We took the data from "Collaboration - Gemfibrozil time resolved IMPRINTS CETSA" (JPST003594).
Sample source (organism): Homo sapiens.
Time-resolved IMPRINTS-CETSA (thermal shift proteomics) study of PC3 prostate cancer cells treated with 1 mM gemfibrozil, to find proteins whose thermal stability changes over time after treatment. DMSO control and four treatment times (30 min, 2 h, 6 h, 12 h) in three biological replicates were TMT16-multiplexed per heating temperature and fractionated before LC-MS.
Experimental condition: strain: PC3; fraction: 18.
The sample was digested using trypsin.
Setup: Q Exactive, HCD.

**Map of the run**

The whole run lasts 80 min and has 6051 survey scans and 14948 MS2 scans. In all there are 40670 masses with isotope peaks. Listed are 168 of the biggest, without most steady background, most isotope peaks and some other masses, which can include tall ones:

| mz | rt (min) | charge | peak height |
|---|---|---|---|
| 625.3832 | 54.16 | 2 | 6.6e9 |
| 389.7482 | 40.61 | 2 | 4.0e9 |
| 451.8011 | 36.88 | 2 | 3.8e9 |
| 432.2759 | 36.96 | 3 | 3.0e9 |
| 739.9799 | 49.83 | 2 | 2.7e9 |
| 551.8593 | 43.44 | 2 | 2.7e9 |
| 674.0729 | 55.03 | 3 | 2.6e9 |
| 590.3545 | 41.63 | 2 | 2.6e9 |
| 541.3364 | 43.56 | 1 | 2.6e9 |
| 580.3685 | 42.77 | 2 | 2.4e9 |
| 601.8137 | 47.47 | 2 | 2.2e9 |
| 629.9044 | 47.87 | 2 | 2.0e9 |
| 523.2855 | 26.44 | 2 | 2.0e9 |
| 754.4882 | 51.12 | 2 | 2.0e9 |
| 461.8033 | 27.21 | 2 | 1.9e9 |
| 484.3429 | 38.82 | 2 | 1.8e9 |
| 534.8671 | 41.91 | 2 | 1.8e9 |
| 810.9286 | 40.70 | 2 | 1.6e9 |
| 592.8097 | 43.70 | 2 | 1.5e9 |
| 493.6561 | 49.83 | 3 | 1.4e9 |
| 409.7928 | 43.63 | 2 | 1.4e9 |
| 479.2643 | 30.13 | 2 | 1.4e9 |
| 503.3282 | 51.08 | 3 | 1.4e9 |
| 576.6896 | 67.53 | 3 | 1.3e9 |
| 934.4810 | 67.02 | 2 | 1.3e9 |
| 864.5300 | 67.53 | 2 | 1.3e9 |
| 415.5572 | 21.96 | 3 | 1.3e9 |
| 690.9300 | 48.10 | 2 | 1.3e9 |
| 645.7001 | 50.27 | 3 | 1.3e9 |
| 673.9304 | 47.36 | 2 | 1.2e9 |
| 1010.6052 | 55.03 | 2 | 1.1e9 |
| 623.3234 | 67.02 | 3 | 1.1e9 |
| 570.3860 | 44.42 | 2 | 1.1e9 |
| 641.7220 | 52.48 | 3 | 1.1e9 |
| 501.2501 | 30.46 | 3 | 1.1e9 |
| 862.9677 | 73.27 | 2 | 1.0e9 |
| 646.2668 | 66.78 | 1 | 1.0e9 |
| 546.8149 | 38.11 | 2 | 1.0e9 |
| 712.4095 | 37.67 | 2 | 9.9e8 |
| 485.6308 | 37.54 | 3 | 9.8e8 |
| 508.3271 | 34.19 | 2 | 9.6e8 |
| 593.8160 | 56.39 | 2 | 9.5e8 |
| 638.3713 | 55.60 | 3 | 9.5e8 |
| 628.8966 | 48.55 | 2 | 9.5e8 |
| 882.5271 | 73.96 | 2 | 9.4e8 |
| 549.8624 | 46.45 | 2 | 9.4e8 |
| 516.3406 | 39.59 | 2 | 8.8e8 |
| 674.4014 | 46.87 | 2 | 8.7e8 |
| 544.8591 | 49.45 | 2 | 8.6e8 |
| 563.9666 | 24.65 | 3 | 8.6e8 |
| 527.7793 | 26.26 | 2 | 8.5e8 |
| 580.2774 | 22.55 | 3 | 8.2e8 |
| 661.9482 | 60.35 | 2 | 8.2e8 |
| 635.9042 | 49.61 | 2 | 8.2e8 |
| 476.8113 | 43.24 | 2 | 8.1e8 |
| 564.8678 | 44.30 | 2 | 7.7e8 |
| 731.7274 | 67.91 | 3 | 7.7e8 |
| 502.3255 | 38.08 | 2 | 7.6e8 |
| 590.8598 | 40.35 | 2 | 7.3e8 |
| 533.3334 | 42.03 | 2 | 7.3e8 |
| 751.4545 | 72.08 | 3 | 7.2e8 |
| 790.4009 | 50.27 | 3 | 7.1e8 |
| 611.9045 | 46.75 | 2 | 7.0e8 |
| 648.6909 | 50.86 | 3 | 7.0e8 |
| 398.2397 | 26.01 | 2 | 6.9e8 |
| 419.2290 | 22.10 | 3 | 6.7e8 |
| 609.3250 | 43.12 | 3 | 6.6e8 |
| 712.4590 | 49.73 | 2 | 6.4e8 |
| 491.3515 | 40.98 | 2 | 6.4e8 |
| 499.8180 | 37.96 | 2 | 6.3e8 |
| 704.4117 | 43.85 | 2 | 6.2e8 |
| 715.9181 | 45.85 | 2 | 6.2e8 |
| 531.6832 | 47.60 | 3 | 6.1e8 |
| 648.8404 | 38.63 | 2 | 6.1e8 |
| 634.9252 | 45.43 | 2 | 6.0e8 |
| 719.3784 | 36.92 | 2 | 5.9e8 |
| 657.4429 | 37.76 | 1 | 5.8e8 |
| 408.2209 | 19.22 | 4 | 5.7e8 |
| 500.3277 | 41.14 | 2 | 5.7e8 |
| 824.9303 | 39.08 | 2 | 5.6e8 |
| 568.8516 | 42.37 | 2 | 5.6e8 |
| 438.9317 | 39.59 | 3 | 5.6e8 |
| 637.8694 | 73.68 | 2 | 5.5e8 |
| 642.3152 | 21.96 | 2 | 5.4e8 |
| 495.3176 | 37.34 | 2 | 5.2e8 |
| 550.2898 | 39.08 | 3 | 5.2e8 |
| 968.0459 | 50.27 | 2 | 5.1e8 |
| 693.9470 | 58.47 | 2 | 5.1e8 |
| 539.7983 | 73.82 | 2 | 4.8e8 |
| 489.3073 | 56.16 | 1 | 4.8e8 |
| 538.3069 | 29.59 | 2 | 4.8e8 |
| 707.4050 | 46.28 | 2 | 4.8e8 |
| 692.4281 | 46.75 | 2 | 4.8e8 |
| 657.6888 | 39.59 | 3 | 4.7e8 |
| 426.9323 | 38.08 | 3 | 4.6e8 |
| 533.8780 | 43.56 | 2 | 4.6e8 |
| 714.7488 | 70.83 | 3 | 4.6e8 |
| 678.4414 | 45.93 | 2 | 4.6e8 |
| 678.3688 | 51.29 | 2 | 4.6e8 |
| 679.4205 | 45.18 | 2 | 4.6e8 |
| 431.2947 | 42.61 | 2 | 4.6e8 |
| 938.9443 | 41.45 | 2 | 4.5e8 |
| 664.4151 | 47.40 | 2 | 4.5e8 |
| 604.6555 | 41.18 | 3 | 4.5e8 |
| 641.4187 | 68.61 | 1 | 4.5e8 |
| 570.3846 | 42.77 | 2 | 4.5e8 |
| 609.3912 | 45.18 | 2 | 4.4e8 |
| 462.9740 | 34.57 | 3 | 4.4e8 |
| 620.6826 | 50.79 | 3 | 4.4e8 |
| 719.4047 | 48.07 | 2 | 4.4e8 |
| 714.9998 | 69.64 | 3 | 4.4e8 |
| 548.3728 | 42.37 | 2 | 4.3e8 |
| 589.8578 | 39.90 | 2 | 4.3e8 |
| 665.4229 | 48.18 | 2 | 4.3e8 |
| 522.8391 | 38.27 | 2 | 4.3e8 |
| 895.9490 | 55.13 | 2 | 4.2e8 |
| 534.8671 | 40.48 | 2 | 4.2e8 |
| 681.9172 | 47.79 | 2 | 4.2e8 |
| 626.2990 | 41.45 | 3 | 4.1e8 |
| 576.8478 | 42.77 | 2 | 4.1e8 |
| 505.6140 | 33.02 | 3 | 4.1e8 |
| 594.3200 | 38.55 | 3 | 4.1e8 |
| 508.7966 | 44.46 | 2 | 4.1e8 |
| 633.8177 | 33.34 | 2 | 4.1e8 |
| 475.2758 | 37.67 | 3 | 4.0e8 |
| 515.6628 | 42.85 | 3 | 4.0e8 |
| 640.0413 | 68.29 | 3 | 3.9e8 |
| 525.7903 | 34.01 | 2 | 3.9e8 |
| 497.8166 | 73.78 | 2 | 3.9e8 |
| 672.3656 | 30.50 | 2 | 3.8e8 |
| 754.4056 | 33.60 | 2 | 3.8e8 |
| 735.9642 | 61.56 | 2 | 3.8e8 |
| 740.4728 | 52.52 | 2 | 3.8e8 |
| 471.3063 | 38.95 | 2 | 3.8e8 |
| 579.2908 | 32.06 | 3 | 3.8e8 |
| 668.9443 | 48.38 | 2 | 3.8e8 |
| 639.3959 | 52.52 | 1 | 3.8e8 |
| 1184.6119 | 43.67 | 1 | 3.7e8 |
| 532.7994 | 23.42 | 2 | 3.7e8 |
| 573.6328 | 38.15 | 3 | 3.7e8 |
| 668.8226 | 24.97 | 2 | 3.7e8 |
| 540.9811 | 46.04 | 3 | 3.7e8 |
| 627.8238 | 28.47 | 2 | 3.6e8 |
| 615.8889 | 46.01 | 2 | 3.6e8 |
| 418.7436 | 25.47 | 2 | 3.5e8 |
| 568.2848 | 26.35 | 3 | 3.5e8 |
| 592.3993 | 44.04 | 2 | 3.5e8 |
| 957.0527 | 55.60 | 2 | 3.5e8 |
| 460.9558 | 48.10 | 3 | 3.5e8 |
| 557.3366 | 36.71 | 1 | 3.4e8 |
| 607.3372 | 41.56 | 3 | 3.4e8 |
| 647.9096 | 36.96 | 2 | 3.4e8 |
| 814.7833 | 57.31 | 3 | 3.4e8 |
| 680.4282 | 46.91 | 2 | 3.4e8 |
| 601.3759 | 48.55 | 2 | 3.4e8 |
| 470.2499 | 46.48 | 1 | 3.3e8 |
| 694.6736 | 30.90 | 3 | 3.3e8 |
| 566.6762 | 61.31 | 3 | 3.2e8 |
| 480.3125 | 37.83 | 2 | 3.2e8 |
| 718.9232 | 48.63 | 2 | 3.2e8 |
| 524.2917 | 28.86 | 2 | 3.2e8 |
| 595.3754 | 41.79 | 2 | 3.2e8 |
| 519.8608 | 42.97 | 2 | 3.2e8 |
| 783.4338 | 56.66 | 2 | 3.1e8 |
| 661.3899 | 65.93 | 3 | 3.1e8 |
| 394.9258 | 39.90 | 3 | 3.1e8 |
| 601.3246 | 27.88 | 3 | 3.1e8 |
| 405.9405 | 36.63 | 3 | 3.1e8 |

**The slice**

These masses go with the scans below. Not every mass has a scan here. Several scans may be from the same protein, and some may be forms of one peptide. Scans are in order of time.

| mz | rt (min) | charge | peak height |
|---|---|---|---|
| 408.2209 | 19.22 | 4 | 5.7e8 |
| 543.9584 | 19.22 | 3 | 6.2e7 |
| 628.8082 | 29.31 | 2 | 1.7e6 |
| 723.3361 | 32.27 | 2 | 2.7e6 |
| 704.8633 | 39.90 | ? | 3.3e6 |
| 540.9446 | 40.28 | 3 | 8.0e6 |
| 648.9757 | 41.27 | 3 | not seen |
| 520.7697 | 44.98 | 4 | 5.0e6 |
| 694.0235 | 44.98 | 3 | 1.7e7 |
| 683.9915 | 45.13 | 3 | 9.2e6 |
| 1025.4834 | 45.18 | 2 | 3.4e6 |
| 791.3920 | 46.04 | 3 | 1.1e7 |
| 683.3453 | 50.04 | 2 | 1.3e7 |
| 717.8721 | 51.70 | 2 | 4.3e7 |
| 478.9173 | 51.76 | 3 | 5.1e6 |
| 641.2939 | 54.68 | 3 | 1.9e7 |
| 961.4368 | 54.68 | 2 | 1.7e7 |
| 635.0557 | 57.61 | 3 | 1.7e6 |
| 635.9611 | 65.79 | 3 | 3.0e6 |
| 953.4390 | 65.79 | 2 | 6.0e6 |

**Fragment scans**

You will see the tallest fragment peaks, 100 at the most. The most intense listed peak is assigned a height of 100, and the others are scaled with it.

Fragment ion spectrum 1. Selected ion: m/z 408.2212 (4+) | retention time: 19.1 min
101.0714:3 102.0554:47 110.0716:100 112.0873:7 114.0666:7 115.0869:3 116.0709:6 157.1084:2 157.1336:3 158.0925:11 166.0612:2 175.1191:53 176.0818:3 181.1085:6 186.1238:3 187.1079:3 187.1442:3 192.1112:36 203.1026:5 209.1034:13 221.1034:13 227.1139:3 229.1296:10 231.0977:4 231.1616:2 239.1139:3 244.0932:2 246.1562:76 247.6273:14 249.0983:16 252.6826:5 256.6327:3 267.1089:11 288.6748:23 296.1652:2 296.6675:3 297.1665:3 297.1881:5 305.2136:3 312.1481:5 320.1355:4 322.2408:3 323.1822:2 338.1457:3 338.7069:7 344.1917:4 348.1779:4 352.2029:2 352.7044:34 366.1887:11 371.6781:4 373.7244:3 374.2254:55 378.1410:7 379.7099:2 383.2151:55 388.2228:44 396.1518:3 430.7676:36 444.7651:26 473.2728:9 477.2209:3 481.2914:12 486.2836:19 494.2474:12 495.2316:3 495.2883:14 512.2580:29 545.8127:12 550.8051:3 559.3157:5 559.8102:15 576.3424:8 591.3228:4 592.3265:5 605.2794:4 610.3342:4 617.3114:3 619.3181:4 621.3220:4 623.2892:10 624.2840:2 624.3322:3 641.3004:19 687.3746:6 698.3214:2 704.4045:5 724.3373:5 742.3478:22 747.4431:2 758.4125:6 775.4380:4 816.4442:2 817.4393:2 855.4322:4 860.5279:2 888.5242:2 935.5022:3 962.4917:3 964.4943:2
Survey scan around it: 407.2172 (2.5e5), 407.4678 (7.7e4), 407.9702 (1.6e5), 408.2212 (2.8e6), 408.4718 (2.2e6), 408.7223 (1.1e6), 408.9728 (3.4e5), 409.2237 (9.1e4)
Annotated peaks: [(175.1191, "y1"), (246.1562, "y2"), (383.2151, "y3"), (192.1112, "y3^2"), (512.2580, "y4"), (256.6327, "y4^2"), (641.3004, "y5"), (742.3478, "y6"), (371.6781, "y6^2"), (855.4322, "y7"), (231.1616, "b1^2"), (576.3424, "b2"), (288.6748, "b2^2"), (704.4045, "b3"), (352.7044, "b3^2"), (775.4380, "b4"), (388.2228, "b4^2"), (888.5242, "b5"), (444.7651, "b5^2"), (495.2883, "b6^2"), (559.8102, "b7^2"), (624.3322, "b8^2"), (157.1084, "y1-H2O"), (158.0925, "y1-NH3"), (229.1296, "y2-NH3"), (366.1887, "y3-NH3"), (494.2474, "y4-H2O"), (495.2316, "y4-NH3"), (247.6273, "y4-H2O^2"), (623.2892, "y5-H2O"), (312.1481, "y5-H2O^2"), (724.3373, "y6-H2O"), (559.3157, "b2-NH3"), (687.3746, "b3-NH3"), (344.1917, "b3-NH3^2"), (758.4125, "b4-NH3"), (379.7099, "b4-NH3^2"), (486.2836, "b6-H2O^2"), (550.8051, "b7-H2O^2"), (747.4431, "a4"), (860.5279, "a5"), (181.1085, "internal HA-CO"), (203.1026, "internal TE-CO"), (209.1034, "internal HA"), (231.0977, "internal TE"), (239.1139, "internal EH-CO"), (244.0932, "internal DQ"), (249.0983, "internal EH-H2O"), (267.1089, "internal EH"), (320.1355, "internal EHA-H2O"), (338.1457, "internal EHA"), (378.1410, "internal EEH-H2O"), (396.1518, "internal EEH"), (101.0714, "imm Q"), (102.0554, "imm E"), (110.0716, "imm H"), (112.0873, "imm R-NH3"), (305.2136, "intact tag")]
Shortlist:
#1 [+304.2071]-RDQALTEEHAR [99%]

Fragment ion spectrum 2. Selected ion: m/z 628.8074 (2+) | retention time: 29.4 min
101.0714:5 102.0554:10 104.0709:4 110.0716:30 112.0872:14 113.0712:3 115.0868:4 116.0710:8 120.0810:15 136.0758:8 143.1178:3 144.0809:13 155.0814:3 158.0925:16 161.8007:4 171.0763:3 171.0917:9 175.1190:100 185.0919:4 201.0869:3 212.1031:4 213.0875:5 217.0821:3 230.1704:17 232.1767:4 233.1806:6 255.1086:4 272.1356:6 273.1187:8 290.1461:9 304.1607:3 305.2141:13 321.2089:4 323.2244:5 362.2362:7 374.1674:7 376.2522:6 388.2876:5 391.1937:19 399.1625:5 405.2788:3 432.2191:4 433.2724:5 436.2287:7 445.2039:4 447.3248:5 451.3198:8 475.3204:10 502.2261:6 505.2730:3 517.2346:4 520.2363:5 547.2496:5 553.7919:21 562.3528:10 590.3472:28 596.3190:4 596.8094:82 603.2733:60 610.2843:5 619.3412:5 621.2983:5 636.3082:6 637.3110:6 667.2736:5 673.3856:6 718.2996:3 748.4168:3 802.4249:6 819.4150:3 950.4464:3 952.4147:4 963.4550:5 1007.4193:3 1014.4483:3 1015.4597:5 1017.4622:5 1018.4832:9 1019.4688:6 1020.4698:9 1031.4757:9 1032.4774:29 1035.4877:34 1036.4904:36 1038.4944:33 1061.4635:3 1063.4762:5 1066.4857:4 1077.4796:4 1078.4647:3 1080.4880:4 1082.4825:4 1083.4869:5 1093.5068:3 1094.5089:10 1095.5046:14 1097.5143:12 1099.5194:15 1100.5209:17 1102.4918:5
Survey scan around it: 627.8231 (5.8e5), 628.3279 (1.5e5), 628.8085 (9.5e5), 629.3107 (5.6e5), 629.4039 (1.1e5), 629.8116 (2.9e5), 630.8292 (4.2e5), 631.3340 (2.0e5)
Annotated peaks: [(175.1190, "y1"), (290.1461, "y2"), (391.1937, "y3"), (520.2363, "y4"), (667.2736, "y5"), (362.2362, "b1"), (475.3204, "b2"), (590.3472, "b3"), (158.0925, "y1-NH3"), (272.1356, "y2-H2O"), (273.1187, "y2-NH3"), (374.1674, "y3-NH3"), (502.2261, "y4-H2O"), (603.2733, "y5-CH4SO"), (718.2996, "y6-CH4SO"), (673.3856, "b4-CH4SO"), (802.4249, "b5-CH4SO"), (447.3248, "a2"), (562.3528, "a3"), (596.8094, "parent-CH4SO^2"), (102.0554, "imm E"), (112.0872, "imm R-NH3"), (305.2141, "intact tag")]
Shortlist:
#1 [+304.2071]-GLDM[+15.9949]ETDR [99%]
Another precursor seems to contribute: [+304.2071]-QGEAEFNR, charge 2, m/z 627.82; its peaks: y3 436.2287, b3 619.3412, y5 636.3082, b5 819.4150

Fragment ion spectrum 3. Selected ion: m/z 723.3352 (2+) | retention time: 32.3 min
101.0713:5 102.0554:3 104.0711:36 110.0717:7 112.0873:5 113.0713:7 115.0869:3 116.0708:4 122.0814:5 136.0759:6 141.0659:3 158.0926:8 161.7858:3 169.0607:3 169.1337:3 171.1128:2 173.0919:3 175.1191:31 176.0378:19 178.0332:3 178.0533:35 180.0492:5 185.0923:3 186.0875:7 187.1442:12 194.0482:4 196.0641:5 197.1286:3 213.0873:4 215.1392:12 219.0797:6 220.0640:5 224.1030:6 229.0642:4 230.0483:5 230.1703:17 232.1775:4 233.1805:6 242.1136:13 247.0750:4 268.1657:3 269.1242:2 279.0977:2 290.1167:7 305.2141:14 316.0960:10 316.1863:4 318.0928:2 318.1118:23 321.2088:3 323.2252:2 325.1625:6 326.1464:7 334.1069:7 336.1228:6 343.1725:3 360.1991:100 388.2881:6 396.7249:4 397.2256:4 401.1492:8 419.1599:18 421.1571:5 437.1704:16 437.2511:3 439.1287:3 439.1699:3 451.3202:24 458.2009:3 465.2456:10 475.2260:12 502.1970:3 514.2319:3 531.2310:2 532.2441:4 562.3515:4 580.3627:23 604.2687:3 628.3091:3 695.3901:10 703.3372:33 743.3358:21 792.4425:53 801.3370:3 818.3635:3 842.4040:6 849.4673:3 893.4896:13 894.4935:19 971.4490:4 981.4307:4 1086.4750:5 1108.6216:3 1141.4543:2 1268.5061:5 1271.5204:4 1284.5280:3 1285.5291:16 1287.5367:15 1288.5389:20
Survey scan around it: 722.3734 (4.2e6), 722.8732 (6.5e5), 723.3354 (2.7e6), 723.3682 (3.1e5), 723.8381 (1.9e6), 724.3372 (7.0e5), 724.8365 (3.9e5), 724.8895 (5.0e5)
Annotated peaks: [(175.1191, "y1"), (360.1991, "y3"), (475.2260, "y4"), (604.2687, "y5"), (703.3372, "y6"), (818.3635, "y7"), (981.4307, "y8"), (465.2456, "b1"), (628.3091, "b2"), (743.3358, "b3"), (842.4040, "b4"), (971.4490, "b5"), (1086.4750, "b6"), (158.0926, "y1-NH3"), (343.1725, "y3-NH3"), (458.2009, "y4-NH3"), (801.3370, "y7-NH3"), (437.2511, "a1"), (101.0713, "imm Q"), (102.0554, "imm E"), (112.0873, "imm R-NH3"), (136.0759, "imm Y"), (305.2141, "intact tag")]
Shortlist:
#1 [+304.2071]-C[+57.0215]YDVEDGQR [99%]

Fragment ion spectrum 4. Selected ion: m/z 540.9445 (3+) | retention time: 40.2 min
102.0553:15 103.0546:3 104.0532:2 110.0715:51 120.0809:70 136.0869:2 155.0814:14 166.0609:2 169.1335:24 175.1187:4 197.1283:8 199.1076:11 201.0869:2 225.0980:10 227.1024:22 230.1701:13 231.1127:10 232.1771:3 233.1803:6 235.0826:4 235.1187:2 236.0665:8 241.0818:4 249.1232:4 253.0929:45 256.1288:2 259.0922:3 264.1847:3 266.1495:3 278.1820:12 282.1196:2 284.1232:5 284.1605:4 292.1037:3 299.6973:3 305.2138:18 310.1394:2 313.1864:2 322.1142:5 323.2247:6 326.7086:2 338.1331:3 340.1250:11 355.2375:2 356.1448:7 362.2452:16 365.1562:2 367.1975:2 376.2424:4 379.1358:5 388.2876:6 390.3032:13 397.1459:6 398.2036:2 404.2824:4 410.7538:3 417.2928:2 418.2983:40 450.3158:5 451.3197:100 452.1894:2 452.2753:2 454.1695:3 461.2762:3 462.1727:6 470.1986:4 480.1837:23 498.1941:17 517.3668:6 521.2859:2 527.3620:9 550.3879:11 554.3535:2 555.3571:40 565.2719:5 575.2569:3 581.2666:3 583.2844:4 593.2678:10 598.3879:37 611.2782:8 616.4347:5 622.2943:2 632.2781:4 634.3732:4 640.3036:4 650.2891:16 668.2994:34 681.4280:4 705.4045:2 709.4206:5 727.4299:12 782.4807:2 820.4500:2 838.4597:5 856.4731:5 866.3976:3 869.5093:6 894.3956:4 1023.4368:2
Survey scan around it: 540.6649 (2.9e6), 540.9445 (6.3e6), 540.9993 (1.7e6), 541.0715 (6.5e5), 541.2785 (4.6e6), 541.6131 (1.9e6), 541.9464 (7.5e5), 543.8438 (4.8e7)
Annotated peaks: [(451.3197, "y1"), (598.3879, "y2"), (299.6973, "y2^2"), (727.4299, "y3"), (856.4731, "y4"), (253.0929, "b2"), (340.1250, "b3"), (397.1459, "b4"), (498.1941, "b5"), (611.2782, "b6"), (668.2994, "b7"), (894.3956, "b9"), (1023.4368, "b10"), (709.4206, "y3-H2O"), (838.4597, "y4-H2O"), (235.0826, "b2-H2O"), (322.1142, "b3-H2O"), (379.1358, "b4-H2O"), (480.1837, "b5-H2O"), (593.2678, "b6-H2O"), (650.2891, "b7-H2O"), (225.0980, "a2"), (470.1986, "a5"), (583.2844, "a6"), (640.3036, "a7"), (866.3976, "a9"), (155.0814, "internal GP"), (199.1076, "internal PE-CO"), (227.1024, "internal PE"), (241.0818, "internal EE-H2O"), (259.0922, "internal EE"), (282.1196, "internal HSG"), (284.1232, "internal GPE"), (338.1331, "internal PEE-H2O"), (356.1448, "internal PEE"), (102.0553, "imm E"), (110.0715, "imm H"), (120.0809, "imm F"), (305.2138, "intact tag")]
Shortlist:
#1 DHSGTLGPEEFK[+304.2071] [99%]

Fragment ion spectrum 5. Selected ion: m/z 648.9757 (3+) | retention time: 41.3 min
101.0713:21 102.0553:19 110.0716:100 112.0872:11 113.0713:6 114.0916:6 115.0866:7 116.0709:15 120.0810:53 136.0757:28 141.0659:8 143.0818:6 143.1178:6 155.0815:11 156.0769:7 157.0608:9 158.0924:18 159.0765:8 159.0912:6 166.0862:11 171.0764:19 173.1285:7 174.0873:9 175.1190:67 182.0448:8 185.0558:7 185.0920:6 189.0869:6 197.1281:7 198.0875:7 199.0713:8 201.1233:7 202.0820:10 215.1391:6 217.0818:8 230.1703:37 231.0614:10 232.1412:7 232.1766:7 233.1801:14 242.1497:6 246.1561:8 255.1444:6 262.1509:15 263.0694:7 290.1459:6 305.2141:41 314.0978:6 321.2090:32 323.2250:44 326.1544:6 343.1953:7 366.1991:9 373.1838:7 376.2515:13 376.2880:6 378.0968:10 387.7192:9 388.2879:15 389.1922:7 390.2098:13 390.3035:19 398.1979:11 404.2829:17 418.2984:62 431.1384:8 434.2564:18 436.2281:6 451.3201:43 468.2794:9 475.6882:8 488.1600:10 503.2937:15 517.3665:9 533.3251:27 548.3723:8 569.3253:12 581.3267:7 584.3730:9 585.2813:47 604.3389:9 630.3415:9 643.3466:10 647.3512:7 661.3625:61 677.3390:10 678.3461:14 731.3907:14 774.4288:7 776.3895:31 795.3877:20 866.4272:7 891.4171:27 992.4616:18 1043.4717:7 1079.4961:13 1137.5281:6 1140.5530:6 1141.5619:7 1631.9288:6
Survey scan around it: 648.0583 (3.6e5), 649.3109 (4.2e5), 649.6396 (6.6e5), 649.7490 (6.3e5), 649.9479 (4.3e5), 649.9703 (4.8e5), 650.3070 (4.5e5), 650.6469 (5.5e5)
Annotated peaks: [(175.1190, "y1"), (262.1509, "y2"), (390.2098, "y3"), (503.2937, "y4"), (604.3389, "y5"), (661.3625, "y6"), (776.3895, "y7"), (891.4171, "y8"), (992.4616, "y9"), (1079.4961, "y10"), (418.2984, "b1"), (533.3251, "b2"), (795.3877, "b4"), (866.4272, "b5"), (158.0924, "y1-NH3"), (373.1838, "y3-NH3"), (643.3466, "y6-H2O"), (630.3415, "b3-H2O"), (731.3907, "b4-CH4SO"), (390.3035, "a1"), (343.1953, "internal TLQ"), (378.0968, "internal N[+0.9840]DM[+15.9949]"), (101.0713, "imm Q"), (112.0872, "imm R-NH3"), (305.2141, "intact tag")]
Shortlist:
#1 [+304.2071]-LN[+0.9840]DM[+15.9949]ASTDDGTLQSR [99%]

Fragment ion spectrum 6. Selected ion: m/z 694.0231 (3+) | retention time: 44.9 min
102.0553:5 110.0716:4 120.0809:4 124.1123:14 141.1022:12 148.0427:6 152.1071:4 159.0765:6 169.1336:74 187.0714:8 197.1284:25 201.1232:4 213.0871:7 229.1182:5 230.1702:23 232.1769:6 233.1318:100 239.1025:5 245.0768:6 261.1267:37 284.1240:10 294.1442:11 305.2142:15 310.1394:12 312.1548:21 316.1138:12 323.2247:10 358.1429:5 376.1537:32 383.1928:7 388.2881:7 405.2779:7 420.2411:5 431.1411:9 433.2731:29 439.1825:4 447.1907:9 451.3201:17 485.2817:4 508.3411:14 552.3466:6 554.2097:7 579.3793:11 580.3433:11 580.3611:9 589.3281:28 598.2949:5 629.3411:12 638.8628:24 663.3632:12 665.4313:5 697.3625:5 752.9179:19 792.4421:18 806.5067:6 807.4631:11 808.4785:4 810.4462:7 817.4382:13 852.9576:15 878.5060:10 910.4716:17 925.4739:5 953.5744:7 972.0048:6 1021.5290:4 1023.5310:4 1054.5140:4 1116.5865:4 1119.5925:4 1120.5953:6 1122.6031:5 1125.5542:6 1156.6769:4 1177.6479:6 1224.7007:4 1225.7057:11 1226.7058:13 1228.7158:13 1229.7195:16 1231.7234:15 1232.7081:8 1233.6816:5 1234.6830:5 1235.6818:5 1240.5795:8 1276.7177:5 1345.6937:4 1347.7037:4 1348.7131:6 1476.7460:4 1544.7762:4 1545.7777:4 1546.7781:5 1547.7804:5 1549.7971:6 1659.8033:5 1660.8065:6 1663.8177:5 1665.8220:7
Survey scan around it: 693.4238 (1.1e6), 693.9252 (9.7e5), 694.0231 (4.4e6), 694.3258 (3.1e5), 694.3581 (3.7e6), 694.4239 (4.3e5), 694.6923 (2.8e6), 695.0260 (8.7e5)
Annotated peaks: [(451.3201, "y1"), (580.3611, "y2"), (792.4421, "y4"), (1177.6479, "y8"), (589.3281, "y8^2"), (1276.7177, "y9"), (638.8628, "y9^2"), (752.9179, "y11^2"), (817.4382, "y12^2"), (852.9576, "y13^2"), (910.4716, "y14^2"), (261.1267, "b2"), (376.1537, "b3"), (447.1907, "b4"), (197.1284, "b2-CH4SO"), (312.1548, "b3-CH4SO"), (358.1429, "b3-H2O"), (383.1928, "b4-CH4SO"), (233.1318, "a2"), (316.1138, "internal DAE"), (431.1411, "internal DAED"), (102.0553, "imm E"), (305.2142, "intact tag")]
Shortlist:
#1 M[+15.9949]LDAEDIVGTARPDEK[+304.2071] [99%]

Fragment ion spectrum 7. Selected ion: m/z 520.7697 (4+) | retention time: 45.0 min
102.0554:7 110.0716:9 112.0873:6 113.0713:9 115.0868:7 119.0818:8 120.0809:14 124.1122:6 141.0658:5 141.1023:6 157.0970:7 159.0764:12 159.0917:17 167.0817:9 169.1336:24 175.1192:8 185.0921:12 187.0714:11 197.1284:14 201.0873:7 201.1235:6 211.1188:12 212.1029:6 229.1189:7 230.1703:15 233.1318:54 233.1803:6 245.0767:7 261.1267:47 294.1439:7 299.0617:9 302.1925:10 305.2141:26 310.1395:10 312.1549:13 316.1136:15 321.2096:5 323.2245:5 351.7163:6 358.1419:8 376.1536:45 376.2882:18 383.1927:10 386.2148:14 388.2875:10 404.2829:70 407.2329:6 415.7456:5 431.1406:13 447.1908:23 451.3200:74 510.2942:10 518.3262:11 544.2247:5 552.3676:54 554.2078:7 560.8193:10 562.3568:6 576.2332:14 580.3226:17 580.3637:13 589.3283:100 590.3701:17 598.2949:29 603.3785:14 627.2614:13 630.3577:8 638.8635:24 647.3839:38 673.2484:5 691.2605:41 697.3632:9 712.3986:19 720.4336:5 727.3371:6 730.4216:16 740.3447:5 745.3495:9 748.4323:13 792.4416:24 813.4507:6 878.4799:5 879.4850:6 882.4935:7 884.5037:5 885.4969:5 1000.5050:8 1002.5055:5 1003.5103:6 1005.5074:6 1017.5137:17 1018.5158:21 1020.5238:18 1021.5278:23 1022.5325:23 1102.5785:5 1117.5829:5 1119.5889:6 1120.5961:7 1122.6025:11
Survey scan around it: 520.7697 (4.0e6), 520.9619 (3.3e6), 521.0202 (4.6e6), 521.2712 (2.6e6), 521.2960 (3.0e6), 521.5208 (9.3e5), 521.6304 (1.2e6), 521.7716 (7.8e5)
The same neutral mass as scan 6, at another charge and at about the same time. Recurring here: scan 6's b2, b3, b4, y1, y2, y4, y8^2 and y9^2.
Annotated peaks: [(451.3200, "y1"), (580.3637, "y2"), (792.4416, "y4"), (510.2942, "y6^2"), (560.8193, "y7^2"), (589.3283, "y8^2"), (638.8635, "y9^2"), (261.1267, "b2"), (376.1536, "b3"), (447.1908, "b4"), (576.2332, "b5"), (691.2605, "b6"), (562.3568, "y2-H2O"), (580.3226, "y8-H2O^2"), (197.1284, "b2-CH4SO"), (312.1549, "b3-CH4SO"), (358.1419, "b3-H2O"), (383.1927, "b4-CH4SO"), (627.2614, "b6-CH4SO"), (673.2484, "b6-H2O"), (740.3447, "b7-CH4SO"), (233.1318, "a2"), (316.1136, "internal DAE"), (386.2148, "internal GTAR"), (431.1406, "internal DAED"), (102.0554, "imm E"), (112.0873, "imm R-NH3"), (305.2141, "intact tag")]
Shortlist:
#1 M[+15.9949]LDAEDIVGTARPDEK[+304.2071] [99%]

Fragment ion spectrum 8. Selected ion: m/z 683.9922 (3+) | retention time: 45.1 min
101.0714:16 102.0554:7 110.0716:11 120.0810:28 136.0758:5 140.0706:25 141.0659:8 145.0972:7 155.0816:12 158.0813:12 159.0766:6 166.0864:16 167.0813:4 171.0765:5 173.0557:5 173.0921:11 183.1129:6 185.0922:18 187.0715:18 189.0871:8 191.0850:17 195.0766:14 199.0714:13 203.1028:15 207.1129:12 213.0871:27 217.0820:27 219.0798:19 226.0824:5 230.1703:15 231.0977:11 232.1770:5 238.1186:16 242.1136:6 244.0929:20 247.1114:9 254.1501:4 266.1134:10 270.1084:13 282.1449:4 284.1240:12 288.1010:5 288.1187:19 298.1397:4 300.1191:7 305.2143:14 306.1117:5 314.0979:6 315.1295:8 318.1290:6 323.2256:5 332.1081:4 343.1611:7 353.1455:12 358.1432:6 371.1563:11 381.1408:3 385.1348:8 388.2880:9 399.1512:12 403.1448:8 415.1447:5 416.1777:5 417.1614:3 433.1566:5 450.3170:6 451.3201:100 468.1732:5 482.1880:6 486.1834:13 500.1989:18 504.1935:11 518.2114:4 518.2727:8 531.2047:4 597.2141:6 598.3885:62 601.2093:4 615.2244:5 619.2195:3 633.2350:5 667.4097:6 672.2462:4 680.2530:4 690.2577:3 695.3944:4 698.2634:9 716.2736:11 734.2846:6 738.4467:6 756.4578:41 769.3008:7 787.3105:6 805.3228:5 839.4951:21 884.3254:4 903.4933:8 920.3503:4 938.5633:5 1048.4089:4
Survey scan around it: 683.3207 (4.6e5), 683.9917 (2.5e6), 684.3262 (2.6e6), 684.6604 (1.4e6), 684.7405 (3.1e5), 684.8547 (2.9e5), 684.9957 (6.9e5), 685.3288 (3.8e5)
Annotated peaks: [(451.3201, "y1"), (598.3885, "y2"), (756.4578, "y4"), (903.4933, "y5"), (231.0977, "b2"), (417.1614, "b4"), (518.2114, "b5"), (633.2350, "b6"), (734.2846, "b7"), (805.3228, "b8"), (920.3503, "b9"), (1048.4089, "b10"), (667.4097, "y3-H2O"), (738.4467, "y4-H2O"), (839.4951, "y5-CH4SO"), (938.5633, "y6-CH4SO"), (213.0871, "b2-H2O"), (284.1240, "b3-H2O"), (399.1512, "b4-H2O"), (500.1989, "b5-H2O"), (615.2244, "b6-H2O"), (716.2736, "b7-H2O"), (787.3105, "b8-H2O"), (102.0554, "a1"), (203.1028, "a2"), (270.1084, "internal TAD-H2O"), (288.1010, "internal M[+15.9949]AS-H2O"), (288.1187, "internal TAD"), (300.1191, "internal TDT-H2O"), (306.1117, "internal M[+15.9949]AS"), (314.0979, "internal DTD-H2O"), (315.1295, "internal ADQ"), (318.1290, "internal TDT"), (332.1081, "internal DTD"), (343.1611, "internal DQV"), (403.1448, "internal ADTD"), (416.1777, "internal TADQ"), (433.1566, "internal DTDT"), (101.0714, "imm Q"), (120.0810, "imm F"), (305.2143, "intact tag")]
Shortlist:
#1 ETADTDTADQVM[+15.9949]ASFK[+304.2071] [99%]

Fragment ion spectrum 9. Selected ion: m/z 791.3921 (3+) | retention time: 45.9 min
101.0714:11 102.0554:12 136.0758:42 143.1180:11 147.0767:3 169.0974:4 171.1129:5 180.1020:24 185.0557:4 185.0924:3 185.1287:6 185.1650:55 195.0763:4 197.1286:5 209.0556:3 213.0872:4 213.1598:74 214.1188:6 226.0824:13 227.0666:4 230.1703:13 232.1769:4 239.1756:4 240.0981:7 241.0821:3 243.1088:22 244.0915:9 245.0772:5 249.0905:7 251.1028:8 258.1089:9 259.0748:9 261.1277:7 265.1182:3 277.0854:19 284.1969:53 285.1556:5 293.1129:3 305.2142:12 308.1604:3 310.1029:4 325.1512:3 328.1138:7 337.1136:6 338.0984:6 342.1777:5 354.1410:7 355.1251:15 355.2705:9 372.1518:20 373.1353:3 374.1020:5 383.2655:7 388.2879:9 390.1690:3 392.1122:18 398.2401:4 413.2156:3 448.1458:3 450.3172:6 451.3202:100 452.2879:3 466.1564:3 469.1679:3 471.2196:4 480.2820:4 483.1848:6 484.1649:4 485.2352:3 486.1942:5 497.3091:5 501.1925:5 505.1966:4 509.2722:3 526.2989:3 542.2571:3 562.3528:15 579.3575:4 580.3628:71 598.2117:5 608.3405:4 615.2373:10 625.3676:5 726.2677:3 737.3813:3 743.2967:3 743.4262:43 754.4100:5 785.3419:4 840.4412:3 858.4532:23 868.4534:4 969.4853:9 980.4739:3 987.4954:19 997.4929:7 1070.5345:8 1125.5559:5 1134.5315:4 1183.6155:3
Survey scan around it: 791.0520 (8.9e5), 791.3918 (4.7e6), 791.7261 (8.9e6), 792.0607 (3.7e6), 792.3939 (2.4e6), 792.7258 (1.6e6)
Annotated peaks: [(451.3202, "y1"), (580.3628, "y2"), (743.4262, "y3"), (858.4532, "y4"), (987.4954, "y5"), (1134.5315, "y6"), (213.1598, "b2"), (284.1969, "b3"), (383.2655, "b4"), (497.3091, "b5"), (625.3676, "b6"), (754.4100, "b7"), (868.4534, "b8"), (997.4929, "b9"), (1125.5559, "b10"), (562.3528, "y2-H2O"), (840.4412, "y4-H2O"), (969.4853, "y5-H2O"), (1070.5345, "y6-CH4SO"), (1183.6155, "y7-CH4SO"), (480.2820, "b5-NH3"), (608.3405, "b6-NH3"), (737.3813, "b7-NH3"), (980.4739, "b9-NH3"), (185.1650, "a2"), (355.2705, "a4"), (143.1180, "internal AV-CO"), (171.1129, "internal AV"), (185.1287, "internal LA"), (214.1188, "internal VN"), (226.0824, "internal EN-H2O"), (227.0666, "internal ED-H2O"), (240.0981, "internal QE-H2O"), (243.1088, "internal NQ"), (244.0915, "internal EN"), (245.0772, "internal ED"), (249.0905, "internal M[+15.9949]E-CO"), (258.1089, "internal QE"), (259.0748, "internal M[+15.9949]E-H2O"), (261.1277, "internal LM[+15.9949]"), (265.1182, "internal YE-CO"), (277.0854, "internal M[+15.9949]E"), (285.1556, "internal AVN"), (293.1129, "internal YE"), (342.1777, "internal VNQ"), (354.1410, "internal NQE-H2O"), (355.1251, "internal ENE-H2O"), (372.1518, "internal NQE"), (373.1353, "internal ENE"), (374.1020, "internal M[+15.9949]ED-H2O"), (390.1690, "internal LM[+15.9949]E"), (392.1122, "internal M[+15.9949]ED"), (398.2401, "internal LAVN"), (413.2156, "internal AVNQ"), (471.2196, "internal VNQE"), (485.2352, "internal NEQL"), (486.1942, "internal NQEN"), (501.1925, "internal QENE"), (505.1966, "internal LM[+15.9949]ED"), (101.0714, "imm Q"), (102.0554, "imm E"), (136.0758, "imm Y"), (305.2142, "intact tag")]
Shortlist:
#1 VLAVNQENEQLM[+15.9949]EDYEK[+304.2071] [99%]

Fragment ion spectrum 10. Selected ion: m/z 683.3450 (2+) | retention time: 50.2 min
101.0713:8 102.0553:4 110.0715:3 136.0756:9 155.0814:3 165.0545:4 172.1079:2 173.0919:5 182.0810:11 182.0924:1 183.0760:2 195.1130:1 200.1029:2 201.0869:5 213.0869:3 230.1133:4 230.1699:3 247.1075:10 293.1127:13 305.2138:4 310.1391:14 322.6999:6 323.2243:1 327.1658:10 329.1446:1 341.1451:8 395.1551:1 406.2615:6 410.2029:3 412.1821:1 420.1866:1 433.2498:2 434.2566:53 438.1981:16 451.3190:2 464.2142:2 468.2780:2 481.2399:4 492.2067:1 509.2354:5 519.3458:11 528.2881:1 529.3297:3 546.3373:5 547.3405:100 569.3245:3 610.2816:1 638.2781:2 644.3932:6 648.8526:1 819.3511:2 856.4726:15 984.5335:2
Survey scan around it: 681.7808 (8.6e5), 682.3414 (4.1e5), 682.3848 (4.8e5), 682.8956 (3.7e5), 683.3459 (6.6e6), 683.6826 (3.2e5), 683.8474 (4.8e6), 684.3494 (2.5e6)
Annotated peaks: [(182.0810, "y1"), (819.3511, "y7"), (434.2566, "b1"), (547.3405, "b2"), (644.3932, "b3"), (856.4726, "b5"), (984.5335, "b6"), (293.1127, "y2-H2O"), (492.2067, "y4-H2O"), (529.3297, "b2-H2O"), (406.2615, "a1"), (519.3458, "a2"), (172.1079, "internal QA-CO"), (173.0919, "internal AE-CO"), (183.0760, "internal AE-H2O"), (195.1130, "internal PP"), (200.1029, "internal QA"), (201.0869, "internal AE"), (213.0869, "internal PD"), (310.1391, "internal PPD"), (329.1446, "internal QAE"), (341.1451, "internal PDQ"), (412.1821, "internal PDQA"), (438.1981, "internal PPDQ"), (509.2354, "internal PPDQA"), (638.2781, "internal PPDQAE"), (101.0713, "imm Q"), (102.0553, "imm E"), (136.0756, "imm Y"), (305.2138, "intact tag")]
Shortlist:
#1 [+304.2071]-ELPPDQAEY [99%]

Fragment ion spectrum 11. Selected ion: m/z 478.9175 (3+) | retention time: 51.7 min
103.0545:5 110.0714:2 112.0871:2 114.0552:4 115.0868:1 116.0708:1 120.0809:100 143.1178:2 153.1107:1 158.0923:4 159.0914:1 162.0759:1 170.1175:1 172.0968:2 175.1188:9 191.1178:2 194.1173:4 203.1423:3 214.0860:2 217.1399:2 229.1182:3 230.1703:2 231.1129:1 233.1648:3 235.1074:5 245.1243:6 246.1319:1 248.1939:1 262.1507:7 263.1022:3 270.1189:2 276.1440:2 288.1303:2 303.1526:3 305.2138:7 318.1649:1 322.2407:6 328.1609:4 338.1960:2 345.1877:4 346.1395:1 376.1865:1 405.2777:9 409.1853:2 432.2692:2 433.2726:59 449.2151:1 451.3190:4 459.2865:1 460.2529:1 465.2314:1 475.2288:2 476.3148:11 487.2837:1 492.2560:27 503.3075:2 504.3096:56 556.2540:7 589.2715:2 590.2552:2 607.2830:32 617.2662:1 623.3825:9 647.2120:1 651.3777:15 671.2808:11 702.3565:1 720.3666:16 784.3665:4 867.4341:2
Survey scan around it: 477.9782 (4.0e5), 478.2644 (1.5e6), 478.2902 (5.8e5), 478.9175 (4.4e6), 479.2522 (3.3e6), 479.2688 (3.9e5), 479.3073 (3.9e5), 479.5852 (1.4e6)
Annotated peaks: [(175.1188, "y1"), (262.1507, "y2"), (409.1853, "y3"), (556.2540, "y4"), (671.2808, "y5"), (784.3665, "y6"), (433.2726, "b1"), (504.3096, "b2"), (651.3777, "b3"), (158.0923, "y1-NH3"), (245.1243, "y2-NH3"), (345.1877, "y3-CH4SO"), (492.2560, "y4-CH4SO"), (270.1189, "y4-NH3^2"), (607.2830, "y5-CH4SO"), (720.3666, "y6-CH4SO"), (867.4341, "y7-CH4SO"), (487.2837, "b2-NH3"), (405.2777, "a1"), (476.3148, "a2"), (623.3825, "a3"), (229.1182, "internal ID"), (235.1074, "internal DF-CO"), (263.1022, "internal DF"), (376.1865, "internal FID"), (112.0871, "imm R-NH3"), (120.0809, "imm F"), (305.2138, "intact tag")]
Shortlist:
#1 [+304.2071]-QAFIDFM[+15.9949]SR [99%]

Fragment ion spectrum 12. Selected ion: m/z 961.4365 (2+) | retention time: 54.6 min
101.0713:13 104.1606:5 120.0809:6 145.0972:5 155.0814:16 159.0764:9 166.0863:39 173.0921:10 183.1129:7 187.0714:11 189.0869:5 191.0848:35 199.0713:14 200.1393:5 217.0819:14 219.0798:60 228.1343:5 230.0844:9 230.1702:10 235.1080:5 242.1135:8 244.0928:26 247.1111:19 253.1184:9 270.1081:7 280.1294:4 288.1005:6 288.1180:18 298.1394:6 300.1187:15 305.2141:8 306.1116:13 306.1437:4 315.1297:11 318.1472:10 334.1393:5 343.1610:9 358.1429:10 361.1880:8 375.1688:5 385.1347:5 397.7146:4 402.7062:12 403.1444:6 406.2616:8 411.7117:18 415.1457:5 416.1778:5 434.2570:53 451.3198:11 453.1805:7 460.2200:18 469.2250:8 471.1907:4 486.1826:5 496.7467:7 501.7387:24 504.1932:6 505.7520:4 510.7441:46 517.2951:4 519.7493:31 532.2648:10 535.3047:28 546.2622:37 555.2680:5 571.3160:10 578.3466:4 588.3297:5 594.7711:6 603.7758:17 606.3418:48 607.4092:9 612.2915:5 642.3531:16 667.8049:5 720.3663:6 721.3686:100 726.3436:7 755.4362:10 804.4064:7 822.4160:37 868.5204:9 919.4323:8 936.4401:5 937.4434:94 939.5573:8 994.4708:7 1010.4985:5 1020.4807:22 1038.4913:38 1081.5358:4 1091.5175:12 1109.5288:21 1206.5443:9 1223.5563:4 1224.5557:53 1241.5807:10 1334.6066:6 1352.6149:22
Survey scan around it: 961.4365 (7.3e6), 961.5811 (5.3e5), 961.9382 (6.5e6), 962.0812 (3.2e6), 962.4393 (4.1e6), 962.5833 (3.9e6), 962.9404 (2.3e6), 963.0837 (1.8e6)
Annotated peaks: [(166.0863, "y1"), (253.1184, "y2"), (471.1907, "y4"), (434.2570, "b1"), (535.3047, "b2"), (606.3418, "b3"), (721.3686, "b4"), (822.4160, "b5"), (937.4434, "b6"), (1038.4913, "b7"), (1109.5288, "b8"), (1224.5557, "b9"), (1352.6149, "b10"), (235.1080, "y2-H2O"), (306.1437, "y3-H2O"), (453.1805, "y4-H2O"), (517.2951, "b2-H2O"), (588.3297, "b3-H2O"), (804.4064, "b5-H2O"), (919.4323, "b6-H2O"), (1020.4807, "b7-H2O"), (1091.5175, "b8-H2O"), (1206.5443, "b9-H2O"), (1334.6066, "b10-H2O"), (406.2616, "a1"), (578.3466, "a3"), (1010.4985, "a7"), (1081.5358, "a8"), (145.0972, "internal TA-CO"), (155.0814, "internal TA-H2O"), (159.0764, "internal AS"), (173.0921, "internal TA"), (187.0714, "internal AD"), (189.0869, "internal DT-CO"), (191.0848, "internal M[+15.9949]A-CO"), (199.0713, "internal DT-H2O"), (200.1393, "internal QV-CO"), (217.0819, "internal DT"), (219.0798, "internal M[+15.9949]A"), (228.1343, "internal QV"), (244.0928, "internal DQ"), (247.1111, "internal VM[+15.9949]"), (270.1081, "internal TAD-H2O"), (288.1005, "internal M[+15.9949]AS-H2O"), (288.1180, "internal TAD"), (306.1116, "internal M[+15.9949]AS"), (315.1297, "internal ADQ"), (318.1472, "internal VM[+15.9949]A"), (343.1610, "internal DQV"), (375.1688, "internal QVM[+15.9949]"), (403.1444, "internal ADTD"), (416.1778, "internal TADQ"), (101.0713, "imm Q"), (120.0809, "imm F"), (305.2141, "intact tag")]
Shortlist:
#1 [+304.2071]-ETADTDTADQVM[+15.9949]ASF [99%]

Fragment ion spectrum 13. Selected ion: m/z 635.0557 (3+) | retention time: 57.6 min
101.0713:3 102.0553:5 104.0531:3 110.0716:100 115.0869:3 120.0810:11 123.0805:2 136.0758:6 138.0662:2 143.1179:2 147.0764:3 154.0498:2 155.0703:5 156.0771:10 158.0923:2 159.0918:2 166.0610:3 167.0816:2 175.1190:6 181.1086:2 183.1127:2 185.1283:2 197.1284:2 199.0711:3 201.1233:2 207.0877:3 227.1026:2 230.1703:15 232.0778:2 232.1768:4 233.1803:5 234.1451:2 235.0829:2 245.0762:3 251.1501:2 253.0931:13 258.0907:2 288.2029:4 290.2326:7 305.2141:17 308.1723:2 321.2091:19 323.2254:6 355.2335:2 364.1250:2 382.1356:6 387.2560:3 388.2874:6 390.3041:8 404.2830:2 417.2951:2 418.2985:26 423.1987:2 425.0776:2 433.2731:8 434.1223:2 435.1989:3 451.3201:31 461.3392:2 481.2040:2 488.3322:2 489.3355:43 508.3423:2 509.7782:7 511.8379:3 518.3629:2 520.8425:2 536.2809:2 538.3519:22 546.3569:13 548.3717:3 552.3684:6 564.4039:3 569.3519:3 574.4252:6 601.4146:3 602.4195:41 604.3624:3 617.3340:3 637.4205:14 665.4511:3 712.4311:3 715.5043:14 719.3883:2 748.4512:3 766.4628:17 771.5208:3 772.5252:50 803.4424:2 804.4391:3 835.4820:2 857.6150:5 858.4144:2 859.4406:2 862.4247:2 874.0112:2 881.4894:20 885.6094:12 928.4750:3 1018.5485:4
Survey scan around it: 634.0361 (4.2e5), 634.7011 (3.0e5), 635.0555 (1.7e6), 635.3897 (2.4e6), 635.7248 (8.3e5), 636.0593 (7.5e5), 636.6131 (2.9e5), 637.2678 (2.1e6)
Annotated peaks: [(451.3201, "y1"), (538.3519, "y2"), (637.4205, "y3"), (766.4628, "y4"), (881.4894, "y5"), (1018.5485, "y6"), (509.7782, "y6^2"), (418.2985, "b1"), (489.3355, "b2"), (602.4195, "b3"), (715.5043, "b4"), (772.5252, "b5"), (885.6094, "b6"), (511.8379, "b7^2"), (569.3519, "b8^2"), (748.4512, "y4-H2O"), (390.3041, "a1"), (461.3392, "a2"), (574.4252, "a3"), (857.6150, "a6"), (185.1283, "internal AI"), (245.0762, "internal N[+0.9840]E"), (251.1501, "internal IH"), (253.0931, "internal HN[+0.9840]"), (308.1723, "internal GIH"), (355.2335, "internal AILG"), (364.1250, "internal HN[+0.9840]E-H2O"), (382.1356, "internal HN[+0.9840]E"), (423.1987, "internal GIHN[+0.9840]"), (481.2040, "internal HN[+0.9840]EV"), (102.0553, "imm E"), (110.0716, "imm H"), (305.2141, "intact tag")]
Shortlist:
#1 [+304.2071]-LAILGIHN[+0.9840]EVSK[+304.2071] [99%]

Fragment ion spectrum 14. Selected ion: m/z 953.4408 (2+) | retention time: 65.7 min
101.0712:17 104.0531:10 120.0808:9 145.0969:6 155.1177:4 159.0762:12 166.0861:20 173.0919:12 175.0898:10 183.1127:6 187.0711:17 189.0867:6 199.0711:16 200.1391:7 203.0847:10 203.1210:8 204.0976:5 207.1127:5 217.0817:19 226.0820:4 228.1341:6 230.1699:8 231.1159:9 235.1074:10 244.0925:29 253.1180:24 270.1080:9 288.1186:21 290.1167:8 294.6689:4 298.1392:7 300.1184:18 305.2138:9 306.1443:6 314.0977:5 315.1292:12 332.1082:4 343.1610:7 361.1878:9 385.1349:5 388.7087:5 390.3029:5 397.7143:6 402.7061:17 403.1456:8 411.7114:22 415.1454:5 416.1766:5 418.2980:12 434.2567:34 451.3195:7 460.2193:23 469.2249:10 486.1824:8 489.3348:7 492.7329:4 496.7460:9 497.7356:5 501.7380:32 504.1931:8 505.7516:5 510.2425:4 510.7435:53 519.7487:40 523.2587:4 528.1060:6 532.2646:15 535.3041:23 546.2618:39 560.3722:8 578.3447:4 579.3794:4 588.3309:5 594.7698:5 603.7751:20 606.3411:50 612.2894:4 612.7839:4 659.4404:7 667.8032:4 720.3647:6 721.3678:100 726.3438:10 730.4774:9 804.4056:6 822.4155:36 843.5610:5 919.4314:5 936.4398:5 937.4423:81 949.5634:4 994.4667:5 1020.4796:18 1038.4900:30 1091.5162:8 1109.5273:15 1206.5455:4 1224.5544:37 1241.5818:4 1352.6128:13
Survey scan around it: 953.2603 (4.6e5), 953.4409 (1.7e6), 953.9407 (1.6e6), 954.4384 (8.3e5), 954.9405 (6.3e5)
Relative to scan 12, the neutral mass is about 15.99 Da lighter. The peaks in common include scan 12's b5, b6, b7, b8, b9, b10, y1 and y2.
Annotated peaks: [(166.0861, "y1"), (253.1180, "y2"), (434.2567, "b1"), (535.3041, "b2"), (606.3411, "b3"), (721.3678, "b4"), (822.4155, "b5"), (937.4423, "b6"), (1038.4900, "b7"), (1109.5273, "b8"), (1224.5544, "b9"), (1352.6128, "b10"), (235.1074, "y2-H2O"), (306.1443, "y3-H2O"), (588.3309, "b3-H2O"), (804.4056, "b5-H2O"), (919.4314, "b6-H2O"), (1020.4796, "b7-H2O"), (1091.5162, "b8-H2O"), (1206.5455, "b9-H2O"), (578.3447, "a3"), (145.0969, "internal TA-CO"), (159.0762, "internal AS"), (173.0919, "internal TA"), (175.0898, "internal MA-CO"), (187.0711, "internal AD"), (189.0867, "internal DT-CO"), (199.0711, "internal DT-H2O"), (200.1391, "internal QV-CO"), (203.0847, "internal MA"), (203.1210, "internal VM-CO"), (217.0817, "internal DT"), (228.1341, "internal QV"), (231.1159, "internal VM"), (244.0925, "internal DQ"), (270.1080, "internal TAD-H2O"), (288.1186, "internal TAD"), (290.1167, "internal MAS"), (314.0977, "internal DTD-H2O"), (315.1292, "internal ADQ"), (332.1082, "internal DTD"), (343.1610, "internal DQV"), (403.1456, "internal ADTD"), (416.1766, "internal TADQ"), (101.0712, "imm Q"), (104.0531, "imm M"), (120.0808, "imm F"), (305.2138, "intact tag")]
Shortlist:
#1 [+304.2071]-ETADTDTADQVMASF [99%]

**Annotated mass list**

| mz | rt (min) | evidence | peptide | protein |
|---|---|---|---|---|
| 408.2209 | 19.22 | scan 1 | [+304.2071]-RDQALTEEHAR | ACTN1 |
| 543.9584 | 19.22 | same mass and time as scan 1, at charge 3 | [+304.2071]-RDQALTEEHAR | ACTN1 |
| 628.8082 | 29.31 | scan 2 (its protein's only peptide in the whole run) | [+304.2071]-GLDM[+15.9949]ETDR | MOV10 (rests on one peptide) |
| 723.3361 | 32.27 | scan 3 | [+304.2071]-C[+57.0215]YDVEDGQR | TM9SF2 |
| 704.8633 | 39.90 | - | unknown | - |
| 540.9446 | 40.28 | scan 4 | DHSGTLGPEEFK[+304.2071] | ACTN1 |
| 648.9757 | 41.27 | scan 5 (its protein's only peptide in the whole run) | [+304.2071]-LN[+0.9840]DM[+15.9949]ASTDDGTLQSR | RANBP3 (rests on one peptide) |
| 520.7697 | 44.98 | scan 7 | M[+15.9949]LDAEDIVGTARPDEK[+304.2071] | ACTN1 |
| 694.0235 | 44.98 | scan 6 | M[+15.9949]LDAEDIVGTARPDEK[+304.2071] | ACTN1 |
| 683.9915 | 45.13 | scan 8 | ETADTDTADQVM[+15.9949]ASFK[+304.2071] | ACTN1 |
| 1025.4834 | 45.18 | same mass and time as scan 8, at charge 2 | ETADTDTADQVM[+15.9949]ASFK[+304.2071] | ACTN1 |
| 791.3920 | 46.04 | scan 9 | VLAVNQENEQLM[+15.9949]EDYEK[+304.2071] | ACTN1 |
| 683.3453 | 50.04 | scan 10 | [+304.2071]-ELPPDQAEY | ACTN1 (or a close relative) |
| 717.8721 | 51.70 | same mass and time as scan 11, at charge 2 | [+304.2071]-QAFIDFM[+15.9949]SR | ACTN1 (or a close relative) |
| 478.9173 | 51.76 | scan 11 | [+304.2071]-QAFIDFM[+15.9949]SR | ACTN1 (or a close relative) |
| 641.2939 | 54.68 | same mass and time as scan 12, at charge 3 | [+304.2071]-ETADTDTADQVM[+15.9949]ASF | ACTN1 |
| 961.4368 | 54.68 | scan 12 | [+304.2071]-ETADTDTADQVM[+15.9949]ASF | ACTN1 |
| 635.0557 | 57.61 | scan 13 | [+304.2071]-LAILGIHN[+0.9840]EVSK[+304.2071] | ACTN1 |
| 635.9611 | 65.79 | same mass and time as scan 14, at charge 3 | [+304.2071]-ETADTDTADQVMASF | ACTN1 |
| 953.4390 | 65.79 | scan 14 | [+304.2071]-ETADTDTADQVMASF | ACTN1 |

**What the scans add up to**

- Scans 1, 4, 6, 7, 8, 9, 10, 11, 12, 13 and 14: 9 peptides of Alpha-actinin-1 (ACTN1, P12814). These scans cover residues 221-236, 265-281, 566-577, 614-624, 761-772, 810-834 and 851-859 of its 892 residues. 2 of the peptides could also come from a close relative.